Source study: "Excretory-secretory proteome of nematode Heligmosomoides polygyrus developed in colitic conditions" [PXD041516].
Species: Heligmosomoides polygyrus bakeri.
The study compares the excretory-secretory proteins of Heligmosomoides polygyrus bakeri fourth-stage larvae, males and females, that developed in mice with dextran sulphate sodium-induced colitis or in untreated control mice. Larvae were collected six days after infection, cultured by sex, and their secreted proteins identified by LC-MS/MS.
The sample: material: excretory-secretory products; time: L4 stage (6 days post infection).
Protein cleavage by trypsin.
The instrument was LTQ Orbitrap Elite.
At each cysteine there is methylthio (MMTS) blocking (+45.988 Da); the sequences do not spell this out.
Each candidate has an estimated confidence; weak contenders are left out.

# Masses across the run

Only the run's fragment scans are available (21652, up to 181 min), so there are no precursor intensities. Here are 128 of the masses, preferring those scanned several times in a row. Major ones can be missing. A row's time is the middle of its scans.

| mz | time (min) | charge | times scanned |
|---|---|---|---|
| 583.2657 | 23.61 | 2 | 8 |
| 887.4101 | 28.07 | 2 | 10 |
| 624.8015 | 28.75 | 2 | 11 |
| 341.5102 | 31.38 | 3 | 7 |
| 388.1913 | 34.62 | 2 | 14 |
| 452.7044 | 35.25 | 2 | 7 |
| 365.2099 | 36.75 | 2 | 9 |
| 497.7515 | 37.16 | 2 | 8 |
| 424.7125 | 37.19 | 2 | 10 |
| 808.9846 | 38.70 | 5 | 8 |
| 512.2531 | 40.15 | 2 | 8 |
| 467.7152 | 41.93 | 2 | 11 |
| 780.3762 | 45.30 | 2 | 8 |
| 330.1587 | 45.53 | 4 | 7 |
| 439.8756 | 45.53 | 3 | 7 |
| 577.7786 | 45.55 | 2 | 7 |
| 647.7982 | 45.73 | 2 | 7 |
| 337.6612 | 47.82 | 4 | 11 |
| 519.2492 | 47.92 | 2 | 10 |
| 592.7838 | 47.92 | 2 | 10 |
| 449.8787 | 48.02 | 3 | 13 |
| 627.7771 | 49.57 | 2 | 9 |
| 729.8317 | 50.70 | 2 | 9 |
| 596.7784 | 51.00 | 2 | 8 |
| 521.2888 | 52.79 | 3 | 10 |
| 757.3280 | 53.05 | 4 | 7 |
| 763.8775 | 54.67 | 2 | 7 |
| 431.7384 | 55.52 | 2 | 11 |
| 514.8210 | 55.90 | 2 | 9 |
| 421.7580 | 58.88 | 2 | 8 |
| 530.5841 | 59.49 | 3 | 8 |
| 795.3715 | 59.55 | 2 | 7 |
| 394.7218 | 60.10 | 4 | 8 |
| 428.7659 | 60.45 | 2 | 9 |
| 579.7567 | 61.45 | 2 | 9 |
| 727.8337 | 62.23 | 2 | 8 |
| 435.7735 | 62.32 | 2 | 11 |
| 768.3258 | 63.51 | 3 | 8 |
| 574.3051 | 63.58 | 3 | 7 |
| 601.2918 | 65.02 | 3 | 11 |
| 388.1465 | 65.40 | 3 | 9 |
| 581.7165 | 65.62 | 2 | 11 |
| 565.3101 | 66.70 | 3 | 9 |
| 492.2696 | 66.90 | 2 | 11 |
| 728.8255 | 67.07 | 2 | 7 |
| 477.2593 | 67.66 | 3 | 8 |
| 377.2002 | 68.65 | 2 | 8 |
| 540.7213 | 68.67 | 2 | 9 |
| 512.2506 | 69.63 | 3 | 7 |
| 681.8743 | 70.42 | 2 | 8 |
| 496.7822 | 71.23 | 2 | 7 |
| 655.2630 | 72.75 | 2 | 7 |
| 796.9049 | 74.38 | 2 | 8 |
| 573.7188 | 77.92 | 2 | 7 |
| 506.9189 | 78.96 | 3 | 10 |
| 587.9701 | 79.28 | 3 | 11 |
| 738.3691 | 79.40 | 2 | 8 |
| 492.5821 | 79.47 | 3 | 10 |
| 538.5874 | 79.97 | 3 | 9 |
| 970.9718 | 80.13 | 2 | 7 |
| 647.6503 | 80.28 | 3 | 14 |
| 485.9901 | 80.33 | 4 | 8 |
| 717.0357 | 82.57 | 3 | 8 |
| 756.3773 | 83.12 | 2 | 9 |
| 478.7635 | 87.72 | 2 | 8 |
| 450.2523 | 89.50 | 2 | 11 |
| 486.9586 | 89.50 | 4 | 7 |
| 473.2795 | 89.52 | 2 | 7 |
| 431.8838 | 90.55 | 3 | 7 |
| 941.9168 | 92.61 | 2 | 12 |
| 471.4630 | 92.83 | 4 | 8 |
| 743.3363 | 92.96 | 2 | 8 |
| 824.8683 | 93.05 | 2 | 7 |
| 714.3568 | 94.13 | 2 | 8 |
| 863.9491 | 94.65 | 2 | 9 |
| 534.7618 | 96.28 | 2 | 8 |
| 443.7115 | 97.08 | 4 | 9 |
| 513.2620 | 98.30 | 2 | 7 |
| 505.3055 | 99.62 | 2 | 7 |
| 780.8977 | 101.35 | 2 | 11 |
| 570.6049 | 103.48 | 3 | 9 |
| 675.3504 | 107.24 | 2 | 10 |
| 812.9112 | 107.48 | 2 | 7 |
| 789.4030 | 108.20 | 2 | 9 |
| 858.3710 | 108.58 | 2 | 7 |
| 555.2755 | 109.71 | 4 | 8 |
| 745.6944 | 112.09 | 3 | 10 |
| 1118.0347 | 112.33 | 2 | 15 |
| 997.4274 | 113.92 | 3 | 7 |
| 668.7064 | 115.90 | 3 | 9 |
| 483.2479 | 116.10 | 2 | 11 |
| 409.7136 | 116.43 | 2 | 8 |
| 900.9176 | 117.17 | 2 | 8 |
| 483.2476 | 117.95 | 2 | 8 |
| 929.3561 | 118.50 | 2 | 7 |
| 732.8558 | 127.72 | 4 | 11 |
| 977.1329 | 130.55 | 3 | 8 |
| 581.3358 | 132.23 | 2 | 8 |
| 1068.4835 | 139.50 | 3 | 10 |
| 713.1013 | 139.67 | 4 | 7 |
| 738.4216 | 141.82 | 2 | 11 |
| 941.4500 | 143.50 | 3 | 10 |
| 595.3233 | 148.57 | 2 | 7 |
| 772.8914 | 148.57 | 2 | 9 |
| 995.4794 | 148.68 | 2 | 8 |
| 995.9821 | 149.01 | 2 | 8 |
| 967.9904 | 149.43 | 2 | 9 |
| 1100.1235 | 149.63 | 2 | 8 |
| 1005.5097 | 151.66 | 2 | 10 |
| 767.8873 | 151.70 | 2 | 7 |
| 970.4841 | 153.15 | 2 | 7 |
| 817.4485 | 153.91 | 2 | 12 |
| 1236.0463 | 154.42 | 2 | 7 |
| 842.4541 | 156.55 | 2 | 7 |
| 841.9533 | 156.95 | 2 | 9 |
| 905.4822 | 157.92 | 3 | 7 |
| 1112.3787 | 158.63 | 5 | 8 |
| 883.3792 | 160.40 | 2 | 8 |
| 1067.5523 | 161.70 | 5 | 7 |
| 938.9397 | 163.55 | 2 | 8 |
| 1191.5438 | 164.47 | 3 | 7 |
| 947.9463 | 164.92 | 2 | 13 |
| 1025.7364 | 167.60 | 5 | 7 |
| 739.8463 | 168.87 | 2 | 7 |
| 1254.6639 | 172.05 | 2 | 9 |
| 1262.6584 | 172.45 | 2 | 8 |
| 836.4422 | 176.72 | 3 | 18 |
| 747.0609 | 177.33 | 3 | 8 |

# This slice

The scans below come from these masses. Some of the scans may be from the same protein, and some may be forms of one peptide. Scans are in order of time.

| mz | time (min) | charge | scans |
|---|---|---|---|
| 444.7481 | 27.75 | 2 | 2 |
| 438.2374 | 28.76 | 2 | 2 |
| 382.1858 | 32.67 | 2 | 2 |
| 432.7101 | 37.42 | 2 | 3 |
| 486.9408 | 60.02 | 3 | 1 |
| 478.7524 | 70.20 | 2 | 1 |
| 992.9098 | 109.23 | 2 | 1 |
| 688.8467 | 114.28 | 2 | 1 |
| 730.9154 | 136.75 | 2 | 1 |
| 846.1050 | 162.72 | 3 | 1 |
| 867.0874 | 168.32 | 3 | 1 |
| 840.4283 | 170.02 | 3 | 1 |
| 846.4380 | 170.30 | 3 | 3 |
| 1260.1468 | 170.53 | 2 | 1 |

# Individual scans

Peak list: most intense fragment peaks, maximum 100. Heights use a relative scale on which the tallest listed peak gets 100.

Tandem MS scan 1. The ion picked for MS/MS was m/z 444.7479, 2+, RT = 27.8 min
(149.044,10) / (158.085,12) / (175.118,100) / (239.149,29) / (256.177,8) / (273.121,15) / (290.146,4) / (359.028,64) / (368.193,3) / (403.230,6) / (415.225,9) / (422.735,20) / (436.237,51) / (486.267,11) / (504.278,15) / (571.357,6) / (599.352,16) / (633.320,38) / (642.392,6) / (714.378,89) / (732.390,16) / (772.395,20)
Leading candidate: VRETIDR
Match probability: 0.99
Also possible: none
Source protein: a variant or close relative of GLOBIN domain-containing protein (HPBE_LOCUS8958, A0A183FNA3)
Ion assignments: y1 at 175.118; b2-NH3 at 239.149; b2 at 256.177; y2-NH3 at 273.121; y2 at 290.146; b3-NH3 at 368.193; y3 at 403.230; parent-NH3++ at 436.237; b4 at 486.267; y4 at 504.278; a5 at 571.357; b5 at 599.352; y5 at 633.320; b6 at 714.378; y6-NH3 at 772.395

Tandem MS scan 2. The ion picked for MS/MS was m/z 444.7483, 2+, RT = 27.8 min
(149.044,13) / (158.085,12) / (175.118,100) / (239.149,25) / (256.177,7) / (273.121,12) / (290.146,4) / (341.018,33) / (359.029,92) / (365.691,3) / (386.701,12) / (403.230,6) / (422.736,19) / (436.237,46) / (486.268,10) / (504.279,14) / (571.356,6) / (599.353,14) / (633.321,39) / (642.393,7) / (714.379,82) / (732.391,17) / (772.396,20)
Same precursor as scan 1 and at about the same time. Recurring here: scan 1's b4, b5, b6, y1, y2, y3, y4 and y5.
Leading candidate: VRETIDR
Match probability: 0.99
Also possible: none
Source protein: a variant or close relative of GLOBIN domain-containing protein (HPBE_LOCUS8958, A0A183FNA3)
Ion assignments: y1 at 175.118; b2-NH3 at 239.149; b2 at 256.177; y2-NH3 at 273.121; y2 at 290.146; y6-NH3++ at 386.701; y3 at 403.230; parent-NH3++ at 436.237; b4 at 486.268; y4 at 504.279; a5 at 571.356; b5 at 599.353; y5 at 633.321; b6 at 714.379; y6-NH3 at 772.396

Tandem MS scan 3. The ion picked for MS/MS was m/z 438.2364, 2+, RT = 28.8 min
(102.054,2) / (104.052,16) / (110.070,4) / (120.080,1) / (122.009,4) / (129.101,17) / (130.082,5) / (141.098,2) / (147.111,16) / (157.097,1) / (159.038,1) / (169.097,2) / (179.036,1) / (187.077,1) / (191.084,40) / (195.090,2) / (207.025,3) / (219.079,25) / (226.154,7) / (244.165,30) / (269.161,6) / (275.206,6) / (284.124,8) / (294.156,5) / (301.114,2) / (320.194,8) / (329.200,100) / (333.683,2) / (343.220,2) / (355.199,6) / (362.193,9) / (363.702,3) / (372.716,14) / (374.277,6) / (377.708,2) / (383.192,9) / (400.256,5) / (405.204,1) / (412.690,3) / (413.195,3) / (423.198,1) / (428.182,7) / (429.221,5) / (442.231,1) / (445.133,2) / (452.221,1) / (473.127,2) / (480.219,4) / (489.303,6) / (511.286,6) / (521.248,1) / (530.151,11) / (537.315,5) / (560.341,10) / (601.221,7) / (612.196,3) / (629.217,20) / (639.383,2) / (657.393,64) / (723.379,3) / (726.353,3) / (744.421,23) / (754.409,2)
Leading candidate: MSPADVKK
Match probability: 0.99
Also possible: none
Source protein: a variant or close relative of GLOBIN domain-containing protein (HPBE_LOCUS8958, A0A183FNA3)
Ion assignments: immonium M at 104.052; y1-H2O at 129.101; y1 at 147.111; PA internal at 169.097; a2 at 191.084; b2 at 219.079; y2 at 275.206; PAD internal at 284.124; y6-H2O++ at 320.194; y6++ at 329.200; y7++ at 372.716; y3 at 374.277; PADV internal at 383.192; y4 at 489.303; PADVK internal at 511.286; y5 at 560.341; y6-H2O at 639.383; y6 at 657.393; y7 at 744.421

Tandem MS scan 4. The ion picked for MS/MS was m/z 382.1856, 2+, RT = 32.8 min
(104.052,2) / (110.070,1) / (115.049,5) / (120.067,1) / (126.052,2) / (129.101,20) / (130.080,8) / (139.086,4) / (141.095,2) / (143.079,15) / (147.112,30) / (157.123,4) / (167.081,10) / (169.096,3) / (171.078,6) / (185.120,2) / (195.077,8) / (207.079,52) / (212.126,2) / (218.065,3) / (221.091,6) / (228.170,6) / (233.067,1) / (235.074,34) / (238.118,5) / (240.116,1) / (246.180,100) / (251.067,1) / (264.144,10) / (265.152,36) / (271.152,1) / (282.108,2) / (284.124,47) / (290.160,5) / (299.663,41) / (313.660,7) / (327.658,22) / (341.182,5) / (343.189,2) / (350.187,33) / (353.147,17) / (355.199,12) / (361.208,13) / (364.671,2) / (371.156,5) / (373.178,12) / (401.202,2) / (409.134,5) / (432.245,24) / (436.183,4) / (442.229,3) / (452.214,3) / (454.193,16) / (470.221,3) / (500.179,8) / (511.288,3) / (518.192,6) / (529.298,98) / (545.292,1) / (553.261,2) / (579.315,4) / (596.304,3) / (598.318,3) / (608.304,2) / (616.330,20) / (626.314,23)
Leading candidate: M[Oxidation]SPADVK
Match probability: 0.99
Also possible: none
Source protein: a variant or close relative of GLOBIN domain-containing protein (HPBE_LOCUS8958, A0A183FNA3)
Ion assignments: immonium M at 104.052; y1-H2O at 129.101; y1 at 147.112; PA internal at 169.096; b2-CH4SO at 171.078; a2 at 207.079; y2-H2O at 228.170; b2 at 235.074; y2 at 246.180; y5++ at 265.152; PAD internal at 284.124; y6-H2O++ at 299.663; parent-CH4SO++ at 350.187; y3 at 361.208; SPAD internal at 371.156; parent-H2O++ at 373.178; y4 at 432.245; b5-CH4SO at 454.193; b5-H2O at 500.179; y5-H2O at 511.288; b5 at 518.192; y5 at 529.298; b6-CH4SO at 553.261; y6-H2O at 598.318; y6 at 616.330

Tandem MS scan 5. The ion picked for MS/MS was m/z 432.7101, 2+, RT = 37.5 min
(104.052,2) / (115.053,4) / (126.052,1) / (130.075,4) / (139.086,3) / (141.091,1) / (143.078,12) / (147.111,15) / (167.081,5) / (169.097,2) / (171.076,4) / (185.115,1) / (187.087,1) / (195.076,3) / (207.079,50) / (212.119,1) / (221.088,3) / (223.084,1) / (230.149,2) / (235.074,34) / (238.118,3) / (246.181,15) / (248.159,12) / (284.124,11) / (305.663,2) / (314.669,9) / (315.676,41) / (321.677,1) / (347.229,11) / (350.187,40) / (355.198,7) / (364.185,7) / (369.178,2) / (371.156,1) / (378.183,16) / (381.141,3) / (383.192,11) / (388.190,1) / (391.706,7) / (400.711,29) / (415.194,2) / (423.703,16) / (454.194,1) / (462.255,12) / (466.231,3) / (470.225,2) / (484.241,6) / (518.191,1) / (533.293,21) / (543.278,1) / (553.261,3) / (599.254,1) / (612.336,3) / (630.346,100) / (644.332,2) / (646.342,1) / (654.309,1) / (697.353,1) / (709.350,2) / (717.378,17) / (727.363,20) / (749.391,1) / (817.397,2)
Leading candidate: M[Oxidation]SPADVTK
Match probability: 0.99
Also possible: none
Source protein: GLOBIN domain-containing protein (HPBE_LOCUS8958, A0A183FNA3)
Ion assignments: immonium M at 104.052; y1 at 147.111; PA internal at 169.097; b2-CH4SO at 171.076; a2 at 207.079; y2-H2O at 230.149; b2 at 235.074; y2 at 248.159; PAD internal at 284.124; y6++ at 315.676; y3 at 347.229; y7-H2O++ at 350.187; SPAD internal at 371.156; PADV internal at 383.192; parent-CH4SO++ at 400.711; parent-H2O++ at 423.703; b5-CH4SO at 454.194; y4 at 462.255; PADVT internal at 484.241; b5 at 518.191; y5 at 533.293; b6-CH4SO at 553.261; b6-H2O at 599.254; y6-H2O at 612.336; y6 at 630.346; b7-CH4SO at 654.309; y7 at 717.378

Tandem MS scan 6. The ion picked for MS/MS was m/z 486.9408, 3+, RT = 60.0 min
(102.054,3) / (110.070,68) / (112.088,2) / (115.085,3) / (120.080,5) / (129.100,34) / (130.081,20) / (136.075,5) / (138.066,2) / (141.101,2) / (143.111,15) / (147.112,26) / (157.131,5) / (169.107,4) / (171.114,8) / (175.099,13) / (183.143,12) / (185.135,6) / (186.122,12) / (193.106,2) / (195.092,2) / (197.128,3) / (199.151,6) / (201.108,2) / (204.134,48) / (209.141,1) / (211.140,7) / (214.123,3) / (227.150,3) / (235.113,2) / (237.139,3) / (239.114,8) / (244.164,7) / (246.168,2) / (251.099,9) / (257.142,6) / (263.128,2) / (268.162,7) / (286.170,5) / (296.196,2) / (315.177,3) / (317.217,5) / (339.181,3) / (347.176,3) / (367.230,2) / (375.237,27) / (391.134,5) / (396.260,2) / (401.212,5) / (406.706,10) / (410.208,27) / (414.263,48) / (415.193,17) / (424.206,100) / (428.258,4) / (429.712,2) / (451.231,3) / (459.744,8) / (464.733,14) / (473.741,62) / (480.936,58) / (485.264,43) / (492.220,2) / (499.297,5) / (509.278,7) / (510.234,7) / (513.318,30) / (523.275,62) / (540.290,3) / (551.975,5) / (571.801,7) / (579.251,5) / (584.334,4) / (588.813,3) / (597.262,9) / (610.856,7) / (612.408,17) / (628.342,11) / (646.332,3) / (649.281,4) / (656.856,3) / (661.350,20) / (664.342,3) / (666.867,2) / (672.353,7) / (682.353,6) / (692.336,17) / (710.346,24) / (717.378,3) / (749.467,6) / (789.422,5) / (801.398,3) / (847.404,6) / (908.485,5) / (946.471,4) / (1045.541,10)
Leading candidate: HTK[Formyl]DSLHVVPLGK
Match probability: 0.45
Also possible: HTK[Formyl]DSLHVVPIGK (0.45)
Source protein: GLOBIN domain-containing protein (HPBE_LOCUS8958, A0A183FNA3)
Ion assignments (first sequence): immonium H at 110.070; y1 at 147.112; LG internal at 171.114; y2-H2O at 186.122; VP internal at 197.128; y2 at 204.134; b2 at 239.114; VVP internal at 296.196; y3 at 317.217; y7++ at 375.237; y4-H2O at 396.260; b7++ at 424.206; b8-H2O++ at 464.733; b8++ at 473.741; parent-H2O+++ at 480.936; b4-H2O at 492.220; b4 at 510.234; b9++ at 523.275; b10++ at 571.801; b5-H2O at 579.251; b5 at 597.262; y11++ at 610.856; y6 at 612.408; b11++ at 628.342; b12++ at 656.856; a6 at 682.353; b6-H2O at 692.336; b6 at 710.346; y7 at 749.467; b7 at 847.404; b8 at 946.471; b9 at 1045.541

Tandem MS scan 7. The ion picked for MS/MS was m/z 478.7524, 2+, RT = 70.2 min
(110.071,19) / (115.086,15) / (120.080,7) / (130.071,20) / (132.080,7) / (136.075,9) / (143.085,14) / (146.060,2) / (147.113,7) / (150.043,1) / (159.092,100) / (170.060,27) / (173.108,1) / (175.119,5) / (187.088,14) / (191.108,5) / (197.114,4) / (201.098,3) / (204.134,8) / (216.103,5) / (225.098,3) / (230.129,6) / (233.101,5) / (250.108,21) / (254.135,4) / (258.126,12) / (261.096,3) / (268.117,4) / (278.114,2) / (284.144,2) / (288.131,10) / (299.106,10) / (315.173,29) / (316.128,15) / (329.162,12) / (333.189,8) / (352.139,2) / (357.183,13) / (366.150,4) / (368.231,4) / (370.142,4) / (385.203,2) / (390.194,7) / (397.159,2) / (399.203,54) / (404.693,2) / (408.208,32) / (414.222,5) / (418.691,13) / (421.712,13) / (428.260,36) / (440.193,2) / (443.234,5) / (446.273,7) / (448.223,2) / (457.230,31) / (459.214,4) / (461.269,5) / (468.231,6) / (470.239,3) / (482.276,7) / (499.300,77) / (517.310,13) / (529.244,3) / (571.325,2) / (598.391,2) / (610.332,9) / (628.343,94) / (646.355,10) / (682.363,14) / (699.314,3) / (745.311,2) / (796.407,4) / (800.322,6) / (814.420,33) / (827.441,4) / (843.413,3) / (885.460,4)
Leading candidate: unknown

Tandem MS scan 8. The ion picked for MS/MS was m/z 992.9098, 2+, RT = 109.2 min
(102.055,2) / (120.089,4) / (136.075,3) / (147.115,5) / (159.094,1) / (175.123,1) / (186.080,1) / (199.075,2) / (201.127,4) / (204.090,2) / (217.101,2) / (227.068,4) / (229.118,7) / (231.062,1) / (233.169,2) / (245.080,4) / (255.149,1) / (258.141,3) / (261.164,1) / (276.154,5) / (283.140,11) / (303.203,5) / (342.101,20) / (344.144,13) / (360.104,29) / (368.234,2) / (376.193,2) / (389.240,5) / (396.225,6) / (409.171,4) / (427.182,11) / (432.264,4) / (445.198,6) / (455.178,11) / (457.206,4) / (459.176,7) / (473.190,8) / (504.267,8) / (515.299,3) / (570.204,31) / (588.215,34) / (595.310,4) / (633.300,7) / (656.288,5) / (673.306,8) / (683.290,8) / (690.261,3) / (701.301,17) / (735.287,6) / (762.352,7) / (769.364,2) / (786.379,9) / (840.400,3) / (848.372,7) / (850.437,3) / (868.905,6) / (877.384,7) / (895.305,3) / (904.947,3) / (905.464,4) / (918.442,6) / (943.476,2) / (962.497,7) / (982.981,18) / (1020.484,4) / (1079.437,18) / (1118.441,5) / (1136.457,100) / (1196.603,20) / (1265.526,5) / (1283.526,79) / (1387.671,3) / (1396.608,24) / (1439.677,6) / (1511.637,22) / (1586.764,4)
Leading candidate: EDDLDLFGSDDEEDLEK selected as M+1
Match probability: 0.99
Also possible: none
Source protein: Elongation factor 1-beta (HPBE_LOCUS12981, A0A183FWW6)
Ion assignments: a1 at 102.055; y1 at 147.115; b2-H2O at 227.068; DL internal at 229.118; DD internal at 231.062; b2 at 245.080; y2-H2O at 258.141; y2 at 276.154; DDL internal at 344.144; b3 at 360.104; y3 at 389.240; b4-H2O at 455.178; DDLD internal at 459.176; b4 at 473.190; y4 at 504.267; b5-H2O at 570.204; b5 at 588.215; y5 at 633.300; a6 at 673.306; b6-H2O at 683.290; b6 at 701.301; y6 at 762.352; b7 at 848.372; y7 at 877.384; y9 at 1079.437; y10-H2O at 1118.441; y10 at 1136.457; y11-H2O at 1265.526; y11 at 1283.526; y12 at 1396.608; y13 at 1511.637

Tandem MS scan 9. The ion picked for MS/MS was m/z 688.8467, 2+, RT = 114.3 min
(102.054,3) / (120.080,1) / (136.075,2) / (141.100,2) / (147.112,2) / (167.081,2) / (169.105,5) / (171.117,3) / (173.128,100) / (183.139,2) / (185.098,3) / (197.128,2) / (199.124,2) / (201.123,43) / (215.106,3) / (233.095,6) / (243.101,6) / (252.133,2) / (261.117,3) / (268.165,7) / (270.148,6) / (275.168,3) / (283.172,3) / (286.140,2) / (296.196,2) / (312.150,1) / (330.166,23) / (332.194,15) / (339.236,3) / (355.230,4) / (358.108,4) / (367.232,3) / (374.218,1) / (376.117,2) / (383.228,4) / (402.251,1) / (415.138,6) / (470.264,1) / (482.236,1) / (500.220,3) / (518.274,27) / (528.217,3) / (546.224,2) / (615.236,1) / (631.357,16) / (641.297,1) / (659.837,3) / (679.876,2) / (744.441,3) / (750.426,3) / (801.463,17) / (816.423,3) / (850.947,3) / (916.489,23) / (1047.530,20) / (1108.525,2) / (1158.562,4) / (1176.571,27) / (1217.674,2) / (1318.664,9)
Leading candidate: SIEMDGLIWGGAK
Match probability: 0.99
Also possible: none
Source protein: Elongation factor 1-beta (HPBE_LOCUS12981, A0A183FWW6)
Ion assignments: immonium E at 102.054; y1 at 147.112; a2 at 173.128; b2 at 201.123; y3 at 275.168; DGL internal at 286.140; b3 at 330.166; y4 at 332.194; EMD-H2O internal at 358.108; EMD internal at 376.117; y5 at 518.274; y6 at 631.357; y7 at 744.441; y8 at 801.463; y9 at 916.489; y10 at 1047.530; y11-H2O at 1158.562; y11 at 1176.571

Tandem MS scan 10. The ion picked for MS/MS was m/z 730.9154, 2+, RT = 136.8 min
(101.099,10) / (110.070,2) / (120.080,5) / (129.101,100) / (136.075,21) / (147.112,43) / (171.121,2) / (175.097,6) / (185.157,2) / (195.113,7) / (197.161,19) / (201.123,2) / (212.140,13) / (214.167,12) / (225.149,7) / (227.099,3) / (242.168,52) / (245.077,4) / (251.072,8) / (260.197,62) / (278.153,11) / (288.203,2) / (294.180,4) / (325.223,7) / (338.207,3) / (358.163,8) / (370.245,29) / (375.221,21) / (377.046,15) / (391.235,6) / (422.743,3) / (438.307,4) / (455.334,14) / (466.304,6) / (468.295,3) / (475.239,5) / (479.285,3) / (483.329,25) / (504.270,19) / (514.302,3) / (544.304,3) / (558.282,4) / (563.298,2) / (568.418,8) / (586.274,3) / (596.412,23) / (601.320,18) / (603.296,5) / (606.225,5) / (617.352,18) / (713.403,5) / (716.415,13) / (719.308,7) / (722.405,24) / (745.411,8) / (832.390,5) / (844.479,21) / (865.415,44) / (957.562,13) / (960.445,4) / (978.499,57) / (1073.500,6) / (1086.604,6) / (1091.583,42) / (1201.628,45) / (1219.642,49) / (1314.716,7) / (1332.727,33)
Leading candidate: KLQIICVIEDLK
Match probability: 0.99
Also possible: none
Source protein: Elongation factor 1-beta (HPBE_LOCUS12981, A0A183FWW6)
Ion assignments: y1-H2O at 129.101; y1 at 147.112; ED internal at 245.077; y2 at 260.197; IED internal at 358.163; b3 at 370.245; y3 at 375.221; b7++ at 422.743; a4 at 455.334; b4-NH3 at 466.304; IICV internal at 475.239; b8++ at 479.285; b4 at 483.329; y4 at 504.270; a5 at 568.418; b5 at 596.412; b10++ at 601.320; y5 at 617.352; y6 at 716.415; parent-NH3++ at 722.405; b6 at 745.411; b7 at 844.479; y7 at 865.415; b8 at 957.562; y8 at 978.499; b9 at 1086.604; y9 at 1091.583; b10 at 1201.628; y10 at 1219.642; b11 at 1314.716; y11 at 1332.727

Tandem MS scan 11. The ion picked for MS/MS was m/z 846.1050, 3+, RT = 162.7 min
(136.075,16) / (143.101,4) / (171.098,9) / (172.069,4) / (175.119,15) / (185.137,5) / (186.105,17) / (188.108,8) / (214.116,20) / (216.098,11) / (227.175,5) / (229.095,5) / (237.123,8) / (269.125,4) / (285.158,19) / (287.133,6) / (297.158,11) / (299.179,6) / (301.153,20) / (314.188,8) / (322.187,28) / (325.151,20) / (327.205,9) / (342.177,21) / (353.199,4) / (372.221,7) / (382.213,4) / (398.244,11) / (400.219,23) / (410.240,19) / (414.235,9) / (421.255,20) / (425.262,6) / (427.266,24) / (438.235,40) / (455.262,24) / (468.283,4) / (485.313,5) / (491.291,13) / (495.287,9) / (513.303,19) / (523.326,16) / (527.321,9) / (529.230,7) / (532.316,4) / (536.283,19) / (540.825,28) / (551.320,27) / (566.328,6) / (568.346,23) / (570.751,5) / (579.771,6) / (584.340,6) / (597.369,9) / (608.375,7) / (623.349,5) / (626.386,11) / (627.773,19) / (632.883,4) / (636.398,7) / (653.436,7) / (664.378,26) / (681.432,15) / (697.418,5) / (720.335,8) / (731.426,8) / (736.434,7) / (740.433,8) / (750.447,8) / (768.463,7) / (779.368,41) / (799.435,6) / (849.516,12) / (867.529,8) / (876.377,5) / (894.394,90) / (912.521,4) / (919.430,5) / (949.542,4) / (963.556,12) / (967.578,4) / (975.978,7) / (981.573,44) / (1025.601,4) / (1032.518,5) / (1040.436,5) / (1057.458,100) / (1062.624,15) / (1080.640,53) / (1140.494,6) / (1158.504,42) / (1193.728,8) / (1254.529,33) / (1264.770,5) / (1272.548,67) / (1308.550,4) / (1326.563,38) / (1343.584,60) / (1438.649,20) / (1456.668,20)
Leading candidate: LGNGLLLSVNVLANTYDNEDVFR
Match probability: 0.99
Also possible: none
Source protein: a variant or close relative of GLOBIN domain-containing protein (HPBE_LOCUS8958, A0A183FNA3)
Ion assignments: immonium Y at 136.075; y1 at 175.119; NT internal at 216.098; LL internal at 227.175; GNG internal at 229.095; ANT-H2O internal at 269.125; b3 at 285.158; ANT internal at 287.133; SVN internal at 301.153; y2 at 322.187; b4-NH3 at 325.151; NVL internal at 327.205; b4 at 342.177; SVNV internal at 400.219; LSVN internal at 414.235; y3 at 421.255; a5 at 427.266; b5-NH3 at 438.235; b5 at 455.262; y8++ at 529.230; y4 at 536.283; b6-NH3 at 551.320; b6 at 568.346; y9-H2O++ at 570.751; y10-H2O++ at 627.773; a7 at 653.436; b7 at 681.432; b8-H2O at 750.447; b8 at 768.463; y6 at 779.368; b9-H2O at 849.516; b9 at 867.529; y7-H2O at 876.377; y7 at 894.394; y16-H2O++ at 919.430; b10-H2O at 963.556; y17-H2O++ at 975.978; b10 at 981.573; y18-H2O++ at 1032.518; y8-NH3 at 1040.436; y8 at 1057.458; b11-H2O at 1062.624; b11 at 1080.640; y9-H2O at 1140.494; y9 at 1158.504; b12 at 1193.728; y10-H2O at 1254.529; b13 at 1264.770; y10 at 1272.548; y11-NH3 at 1326.563; y11 at 1343.584; y12-H2O at 1438.649; y12 at 1456.668

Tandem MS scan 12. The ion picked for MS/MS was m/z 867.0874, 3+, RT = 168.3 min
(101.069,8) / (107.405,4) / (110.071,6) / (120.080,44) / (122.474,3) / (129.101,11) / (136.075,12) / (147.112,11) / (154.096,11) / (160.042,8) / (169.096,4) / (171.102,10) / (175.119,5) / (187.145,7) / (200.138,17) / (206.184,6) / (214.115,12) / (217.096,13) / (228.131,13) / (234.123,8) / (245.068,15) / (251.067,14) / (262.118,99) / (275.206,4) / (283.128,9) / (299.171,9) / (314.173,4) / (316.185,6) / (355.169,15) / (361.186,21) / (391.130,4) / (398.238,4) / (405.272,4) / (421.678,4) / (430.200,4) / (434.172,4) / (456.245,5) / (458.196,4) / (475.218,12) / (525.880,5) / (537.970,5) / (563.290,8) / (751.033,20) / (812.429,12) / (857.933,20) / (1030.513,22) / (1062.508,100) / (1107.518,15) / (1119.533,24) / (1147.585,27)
Leading candidate: no confident match

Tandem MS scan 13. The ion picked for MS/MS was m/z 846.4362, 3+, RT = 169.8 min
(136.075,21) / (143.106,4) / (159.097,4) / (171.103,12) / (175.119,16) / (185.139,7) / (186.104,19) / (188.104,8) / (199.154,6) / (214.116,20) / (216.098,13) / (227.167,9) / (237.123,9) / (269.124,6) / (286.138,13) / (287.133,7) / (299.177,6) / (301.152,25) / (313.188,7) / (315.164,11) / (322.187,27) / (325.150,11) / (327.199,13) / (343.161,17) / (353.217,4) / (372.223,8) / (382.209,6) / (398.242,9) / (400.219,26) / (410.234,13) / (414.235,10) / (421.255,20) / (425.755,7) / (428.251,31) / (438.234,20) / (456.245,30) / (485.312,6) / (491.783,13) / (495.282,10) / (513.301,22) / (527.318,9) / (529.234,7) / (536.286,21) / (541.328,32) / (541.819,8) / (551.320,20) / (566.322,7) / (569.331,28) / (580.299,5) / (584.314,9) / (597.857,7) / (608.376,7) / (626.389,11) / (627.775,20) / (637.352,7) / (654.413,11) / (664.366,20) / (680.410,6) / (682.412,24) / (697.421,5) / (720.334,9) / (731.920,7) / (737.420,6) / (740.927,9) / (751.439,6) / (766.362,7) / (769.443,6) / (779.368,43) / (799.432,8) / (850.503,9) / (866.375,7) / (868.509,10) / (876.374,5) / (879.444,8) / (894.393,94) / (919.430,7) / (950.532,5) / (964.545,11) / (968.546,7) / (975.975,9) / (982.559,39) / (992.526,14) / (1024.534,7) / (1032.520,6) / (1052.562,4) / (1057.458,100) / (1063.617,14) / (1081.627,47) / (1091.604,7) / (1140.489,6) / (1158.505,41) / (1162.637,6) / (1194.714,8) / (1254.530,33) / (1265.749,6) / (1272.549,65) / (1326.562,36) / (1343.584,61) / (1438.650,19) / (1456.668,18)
Relative to scan 11, this peptide measures about 0.99 Da heavier. The peaks in common include that scan's y6, y7, y8, y8++, y9, y10, y11 and y12. Shifted by that mass: that scan's b5 to 456.245, b6 to 569.331, b7 to 682.412, b8 to 769.443, b9 to 868.509.
Leading candidate: LGN[Deamidated]GLLLSVNVLANTYDNEDVFR
Match probability: 0.95
Also possible: none
Source protein: a variant or close relative of GLOBIN domain-containing protein (HPBE_LOCUS8958, A0A183FNA3)
Ion assignments: immonium Y at 136.075; y1 at 175.119; NT-CO internal at 188.104; NT internal at 216.098; ANT-H2O internal at 269.124; b3 at 286.138; ANT internal at 287.133; SVN internal at 301.152; VNV internal at 313.188; a4 at 315.164; y2 at 322.187; b4-H2O at 325.150; b4 at 343.161; NVLA internal at 398.242; SVNV internal at 400.219; LSVN internal at 414.235; y3 at 421.255; a5 at 428.251; b5-H2O at 438.234; b5 at 456.245; y8++ at 529.234; y4 at 536.286; b6-H2O at 551.320; b6 at 569.331; y10-H2O++ at 627.775; a7 at 654.413; b7 at 682.412; b8-H2O at 751.439; b8 at 769.443; y6 at 779.368; b9-H2O at 850.503; b9 at 868.509; y7 at 894.393; y16-H2O++ at 919.430; b10-H2O at 964.545; y17-H2O++ at 975.975; b10 at 982.559; y18-H2O++ at 1032.520; y8 at 1057.458; b11-H2O at 1063.617; b11 at 1081.627; y9-H2O at 1140.489; y9 at 1158.505; b12 at 1194.714; y10-H2O at 1254.530; b13 at 1265.749; y10 at 1272.549; y11-NH3 at 1326.562; y11 at 1343.584; y12-H2O at 1438.650; y12 at 1456.668

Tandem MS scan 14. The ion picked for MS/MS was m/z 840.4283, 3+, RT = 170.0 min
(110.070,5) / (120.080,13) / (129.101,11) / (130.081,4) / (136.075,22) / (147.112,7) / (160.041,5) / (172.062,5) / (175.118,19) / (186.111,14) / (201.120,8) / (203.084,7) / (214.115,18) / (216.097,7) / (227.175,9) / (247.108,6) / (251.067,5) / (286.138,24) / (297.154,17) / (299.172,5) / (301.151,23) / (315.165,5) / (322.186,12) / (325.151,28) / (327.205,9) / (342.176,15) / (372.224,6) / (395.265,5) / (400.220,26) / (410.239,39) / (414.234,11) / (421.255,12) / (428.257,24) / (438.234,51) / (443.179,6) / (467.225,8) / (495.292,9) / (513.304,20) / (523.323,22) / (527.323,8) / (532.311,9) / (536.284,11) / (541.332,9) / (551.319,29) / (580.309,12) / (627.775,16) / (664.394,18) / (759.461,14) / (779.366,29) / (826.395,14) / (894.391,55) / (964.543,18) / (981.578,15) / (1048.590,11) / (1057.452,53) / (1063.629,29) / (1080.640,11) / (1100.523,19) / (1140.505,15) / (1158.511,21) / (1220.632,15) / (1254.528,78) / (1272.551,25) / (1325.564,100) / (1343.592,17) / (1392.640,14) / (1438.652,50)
Leading candidate: unknown

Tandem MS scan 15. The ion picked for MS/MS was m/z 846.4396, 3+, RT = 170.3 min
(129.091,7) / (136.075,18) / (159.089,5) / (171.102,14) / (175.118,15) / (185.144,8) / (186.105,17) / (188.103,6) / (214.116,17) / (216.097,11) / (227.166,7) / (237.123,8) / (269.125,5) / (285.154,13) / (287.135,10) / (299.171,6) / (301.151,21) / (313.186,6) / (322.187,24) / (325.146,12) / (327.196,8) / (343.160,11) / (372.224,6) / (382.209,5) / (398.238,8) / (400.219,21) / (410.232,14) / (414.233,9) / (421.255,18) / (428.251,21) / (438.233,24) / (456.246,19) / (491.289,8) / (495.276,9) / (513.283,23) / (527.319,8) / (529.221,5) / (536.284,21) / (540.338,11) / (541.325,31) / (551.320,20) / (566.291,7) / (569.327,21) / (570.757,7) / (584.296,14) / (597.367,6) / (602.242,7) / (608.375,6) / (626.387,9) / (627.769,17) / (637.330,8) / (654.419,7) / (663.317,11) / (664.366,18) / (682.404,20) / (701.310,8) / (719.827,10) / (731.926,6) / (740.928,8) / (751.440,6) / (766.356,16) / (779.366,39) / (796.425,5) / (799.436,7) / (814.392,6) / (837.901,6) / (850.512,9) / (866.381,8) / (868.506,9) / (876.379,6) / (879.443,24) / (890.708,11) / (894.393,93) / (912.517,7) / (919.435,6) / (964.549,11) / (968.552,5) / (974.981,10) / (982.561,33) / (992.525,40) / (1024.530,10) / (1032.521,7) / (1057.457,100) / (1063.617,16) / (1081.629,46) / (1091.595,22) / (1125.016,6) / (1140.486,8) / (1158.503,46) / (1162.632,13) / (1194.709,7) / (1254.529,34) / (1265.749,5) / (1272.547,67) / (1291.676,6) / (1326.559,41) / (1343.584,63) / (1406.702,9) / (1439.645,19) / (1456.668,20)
The same precursor as scan 13. Shared peaks include that scan's y4, y6, y7, y8, y9, y10, y11 and y12.
Leading candidate: LGN[Deamidated]GLLLSVNVLANTYDNEDVFR
Match probability: 0.75
Also possible: none
Source protein: a variant or close relative of GLOBIN domain-containing protein (HPBE_LOCUS8958, A0A183FNA3), if the peptide is right
Ion assignments: immonium Y at 136.075; y1 at 175.118; NT-CO internal at 188.103; NT internal at 216.097; ANT-H2O internal at 269.125; ANT internal at 287.135; LAN internal at 299.171; SVN internal at 301.151; VNV internal at 313.186; y2 at 322.187; b4-H2O at 325.146; b4 at 343.160; NVLA internal at 398.238; SVNV internal at 400.219; LSVN internal at 414.233; y3 at 421.255; a5 at 428.251; b5-H2O at 438.233; b5 at 456.246; y4 at 536.284; b6-H2O at 551.320; b6 at 569.327; y9-H2O++ at 570.757; y10-H2O++ at 627.769; y12-H2O++ at 719.827; b8-H2O at 751.440; y6 at 779.366; b9 at 868.506; y7-H2O at 876.379; y7 at 894.393; y16-H2O++ at 919.435; b10-H2O at 964.549; b10 at 982.561; y18-H2O++ at 1032.521; y8 at 1057.457; b11-H2O at 1063.617; b11 at 1081.629; y9-H2O at 1140.486; y9 at 1158.503; b12 at 1194.709; y10-H2O at 1254.529; b13 at 1265.749; y10 at 1272.547; y11-NH3 at 1326.559; y11 at 1343.584; y12-NH3 at 1439.645; y12 at 1456.668

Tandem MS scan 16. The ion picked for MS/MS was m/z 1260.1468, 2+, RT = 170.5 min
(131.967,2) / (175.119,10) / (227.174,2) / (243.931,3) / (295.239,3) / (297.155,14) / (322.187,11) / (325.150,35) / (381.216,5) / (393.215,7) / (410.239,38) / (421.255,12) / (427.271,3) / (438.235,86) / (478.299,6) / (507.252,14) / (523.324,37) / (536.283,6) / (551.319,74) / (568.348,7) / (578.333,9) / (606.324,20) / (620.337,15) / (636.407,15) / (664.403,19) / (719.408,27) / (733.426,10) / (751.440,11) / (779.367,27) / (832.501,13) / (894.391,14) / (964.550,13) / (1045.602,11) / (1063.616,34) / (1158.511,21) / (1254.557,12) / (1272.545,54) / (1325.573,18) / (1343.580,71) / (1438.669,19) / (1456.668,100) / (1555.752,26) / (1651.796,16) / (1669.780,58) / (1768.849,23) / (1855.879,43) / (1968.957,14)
Compared with scan 11, the neutral mass is about 17.01 Da lighter. Shared peaks include scan 11's y3, y4, y6, y7, y9, y10, y11 and y12. Moved by the same mass: that scan's b6 to 551.319, b7 to 664.403, b8 to 751.440, b10 to 964.550, b11 to 1063.616.
Leading candidate: LGN[Ammonia-loss]GLLLSVNVLANTYDNEDVFR
Match probability: 0.70
Also possible: none
Source protein: a variant or close relative of GLOBIN domain-containing protein (HPBE_LOCUS8958, A0A183FNA3), if the peptide is right
Ion assignments: y1 at 175.119; LL internal at 227.174; a4 at 297.155; y2 at 322.187; b4 at 325.150; N[Ammonia-loss]GLL internal at 381.216; a5 at 410.239; y3 at 421.255; b5 at 438.235; a6 at 523.324; y4 at 536.283; b6 at 551.319; a7 at 636.407; b7 at 664.403; b8-H2O at 733.426; b8 at 751.440; y6 at 779.367; b9-H2O at 832.501; y7 at 894.391; b10 at 964.550; b11-H2O at 1045.602; b11 at 1063.616; y9 at 1158.511; y10 at 1272.545; y11-H2O at 1325.573; y11 at 1343.580; y12-H2O at 1438.669; y12 at 1456.668; y13 at 1555.752; y14 at 1669.780; y15 at 1768.849; y16 at 1855.879; y17 at 1968.957

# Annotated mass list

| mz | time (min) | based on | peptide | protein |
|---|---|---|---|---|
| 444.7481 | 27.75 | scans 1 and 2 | VRETIDR | a variant or close relative of GLOBIN domain-containing protein (A0A183FNA3) |
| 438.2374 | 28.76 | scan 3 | MSPADVKK | a variant or close relative of GLOBIN domain-containing protein (A0A183FNA3) |
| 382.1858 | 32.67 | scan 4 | M[Oxidation]SPADVK | a variant or close relative of GLOBIN domain-containing protein (A0A183FNA3) |
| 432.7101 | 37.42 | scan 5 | M[Oxidation]SPADVTK | GLOBIN domain-containing protein (A0A183FNA3) |
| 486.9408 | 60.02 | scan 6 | HTK[Formyl]DSLHVVPLGK (I or L uncertain) | GLOBIN domain-containing protein (A0A183FNA3) |
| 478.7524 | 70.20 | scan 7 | unlabelled | - |
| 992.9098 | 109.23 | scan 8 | EDDLDLFGSDDEEDLEK selected as M+1 | Elongation factor 1-beta (A0A183FWW6) |
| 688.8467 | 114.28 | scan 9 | SIEMDGLIWGGAK | Elongation factor 1-beta (A0A183FWW6) |
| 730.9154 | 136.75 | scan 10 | KLQIICVIEDLK | Elongation factor 1-beta (A0A183FWW6) |
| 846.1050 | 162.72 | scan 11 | LGNGLLLSVNVLANTYDNEDVFR | a variant or close relative of GLOBIN domain-containing protein (A0A183FNA3) |
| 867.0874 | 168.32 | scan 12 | unlabelled | - |
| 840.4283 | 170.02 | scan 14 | unlabelled | - |
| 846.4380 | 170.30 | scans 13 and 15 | LGN[Deamidated]GLLLSVNVLANTYDNEDVFR | a variant or close relative of GLOBIN domain-containing protein (A0A183FNA3) |
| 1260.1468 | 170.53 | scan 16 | LGN[Ammonia-loss]GLLLSVNVLANTYDNEDVFR (uncertain) | a variant or close relative of GLOBIN domain-containing protein (A0A183FNA3), if the peptide is right |

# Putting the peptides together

- Scans 1, 2, 3, 4, 5, 6, 11 and 13: 6 peptides of GLOBIN domain-containing protein (HPBE_LOCUS8958, A0A183FNA3) or of its close relatives. Scans 15 and 16 may belong here too.
- Scans 8, 9 and 10: 3 peptides of Elongation factor 1-beta (HPBE_LOCUS12981, A0A183FWW6). These scans cover residues 67-83, 132-144 and 154-165 of its 194 residues.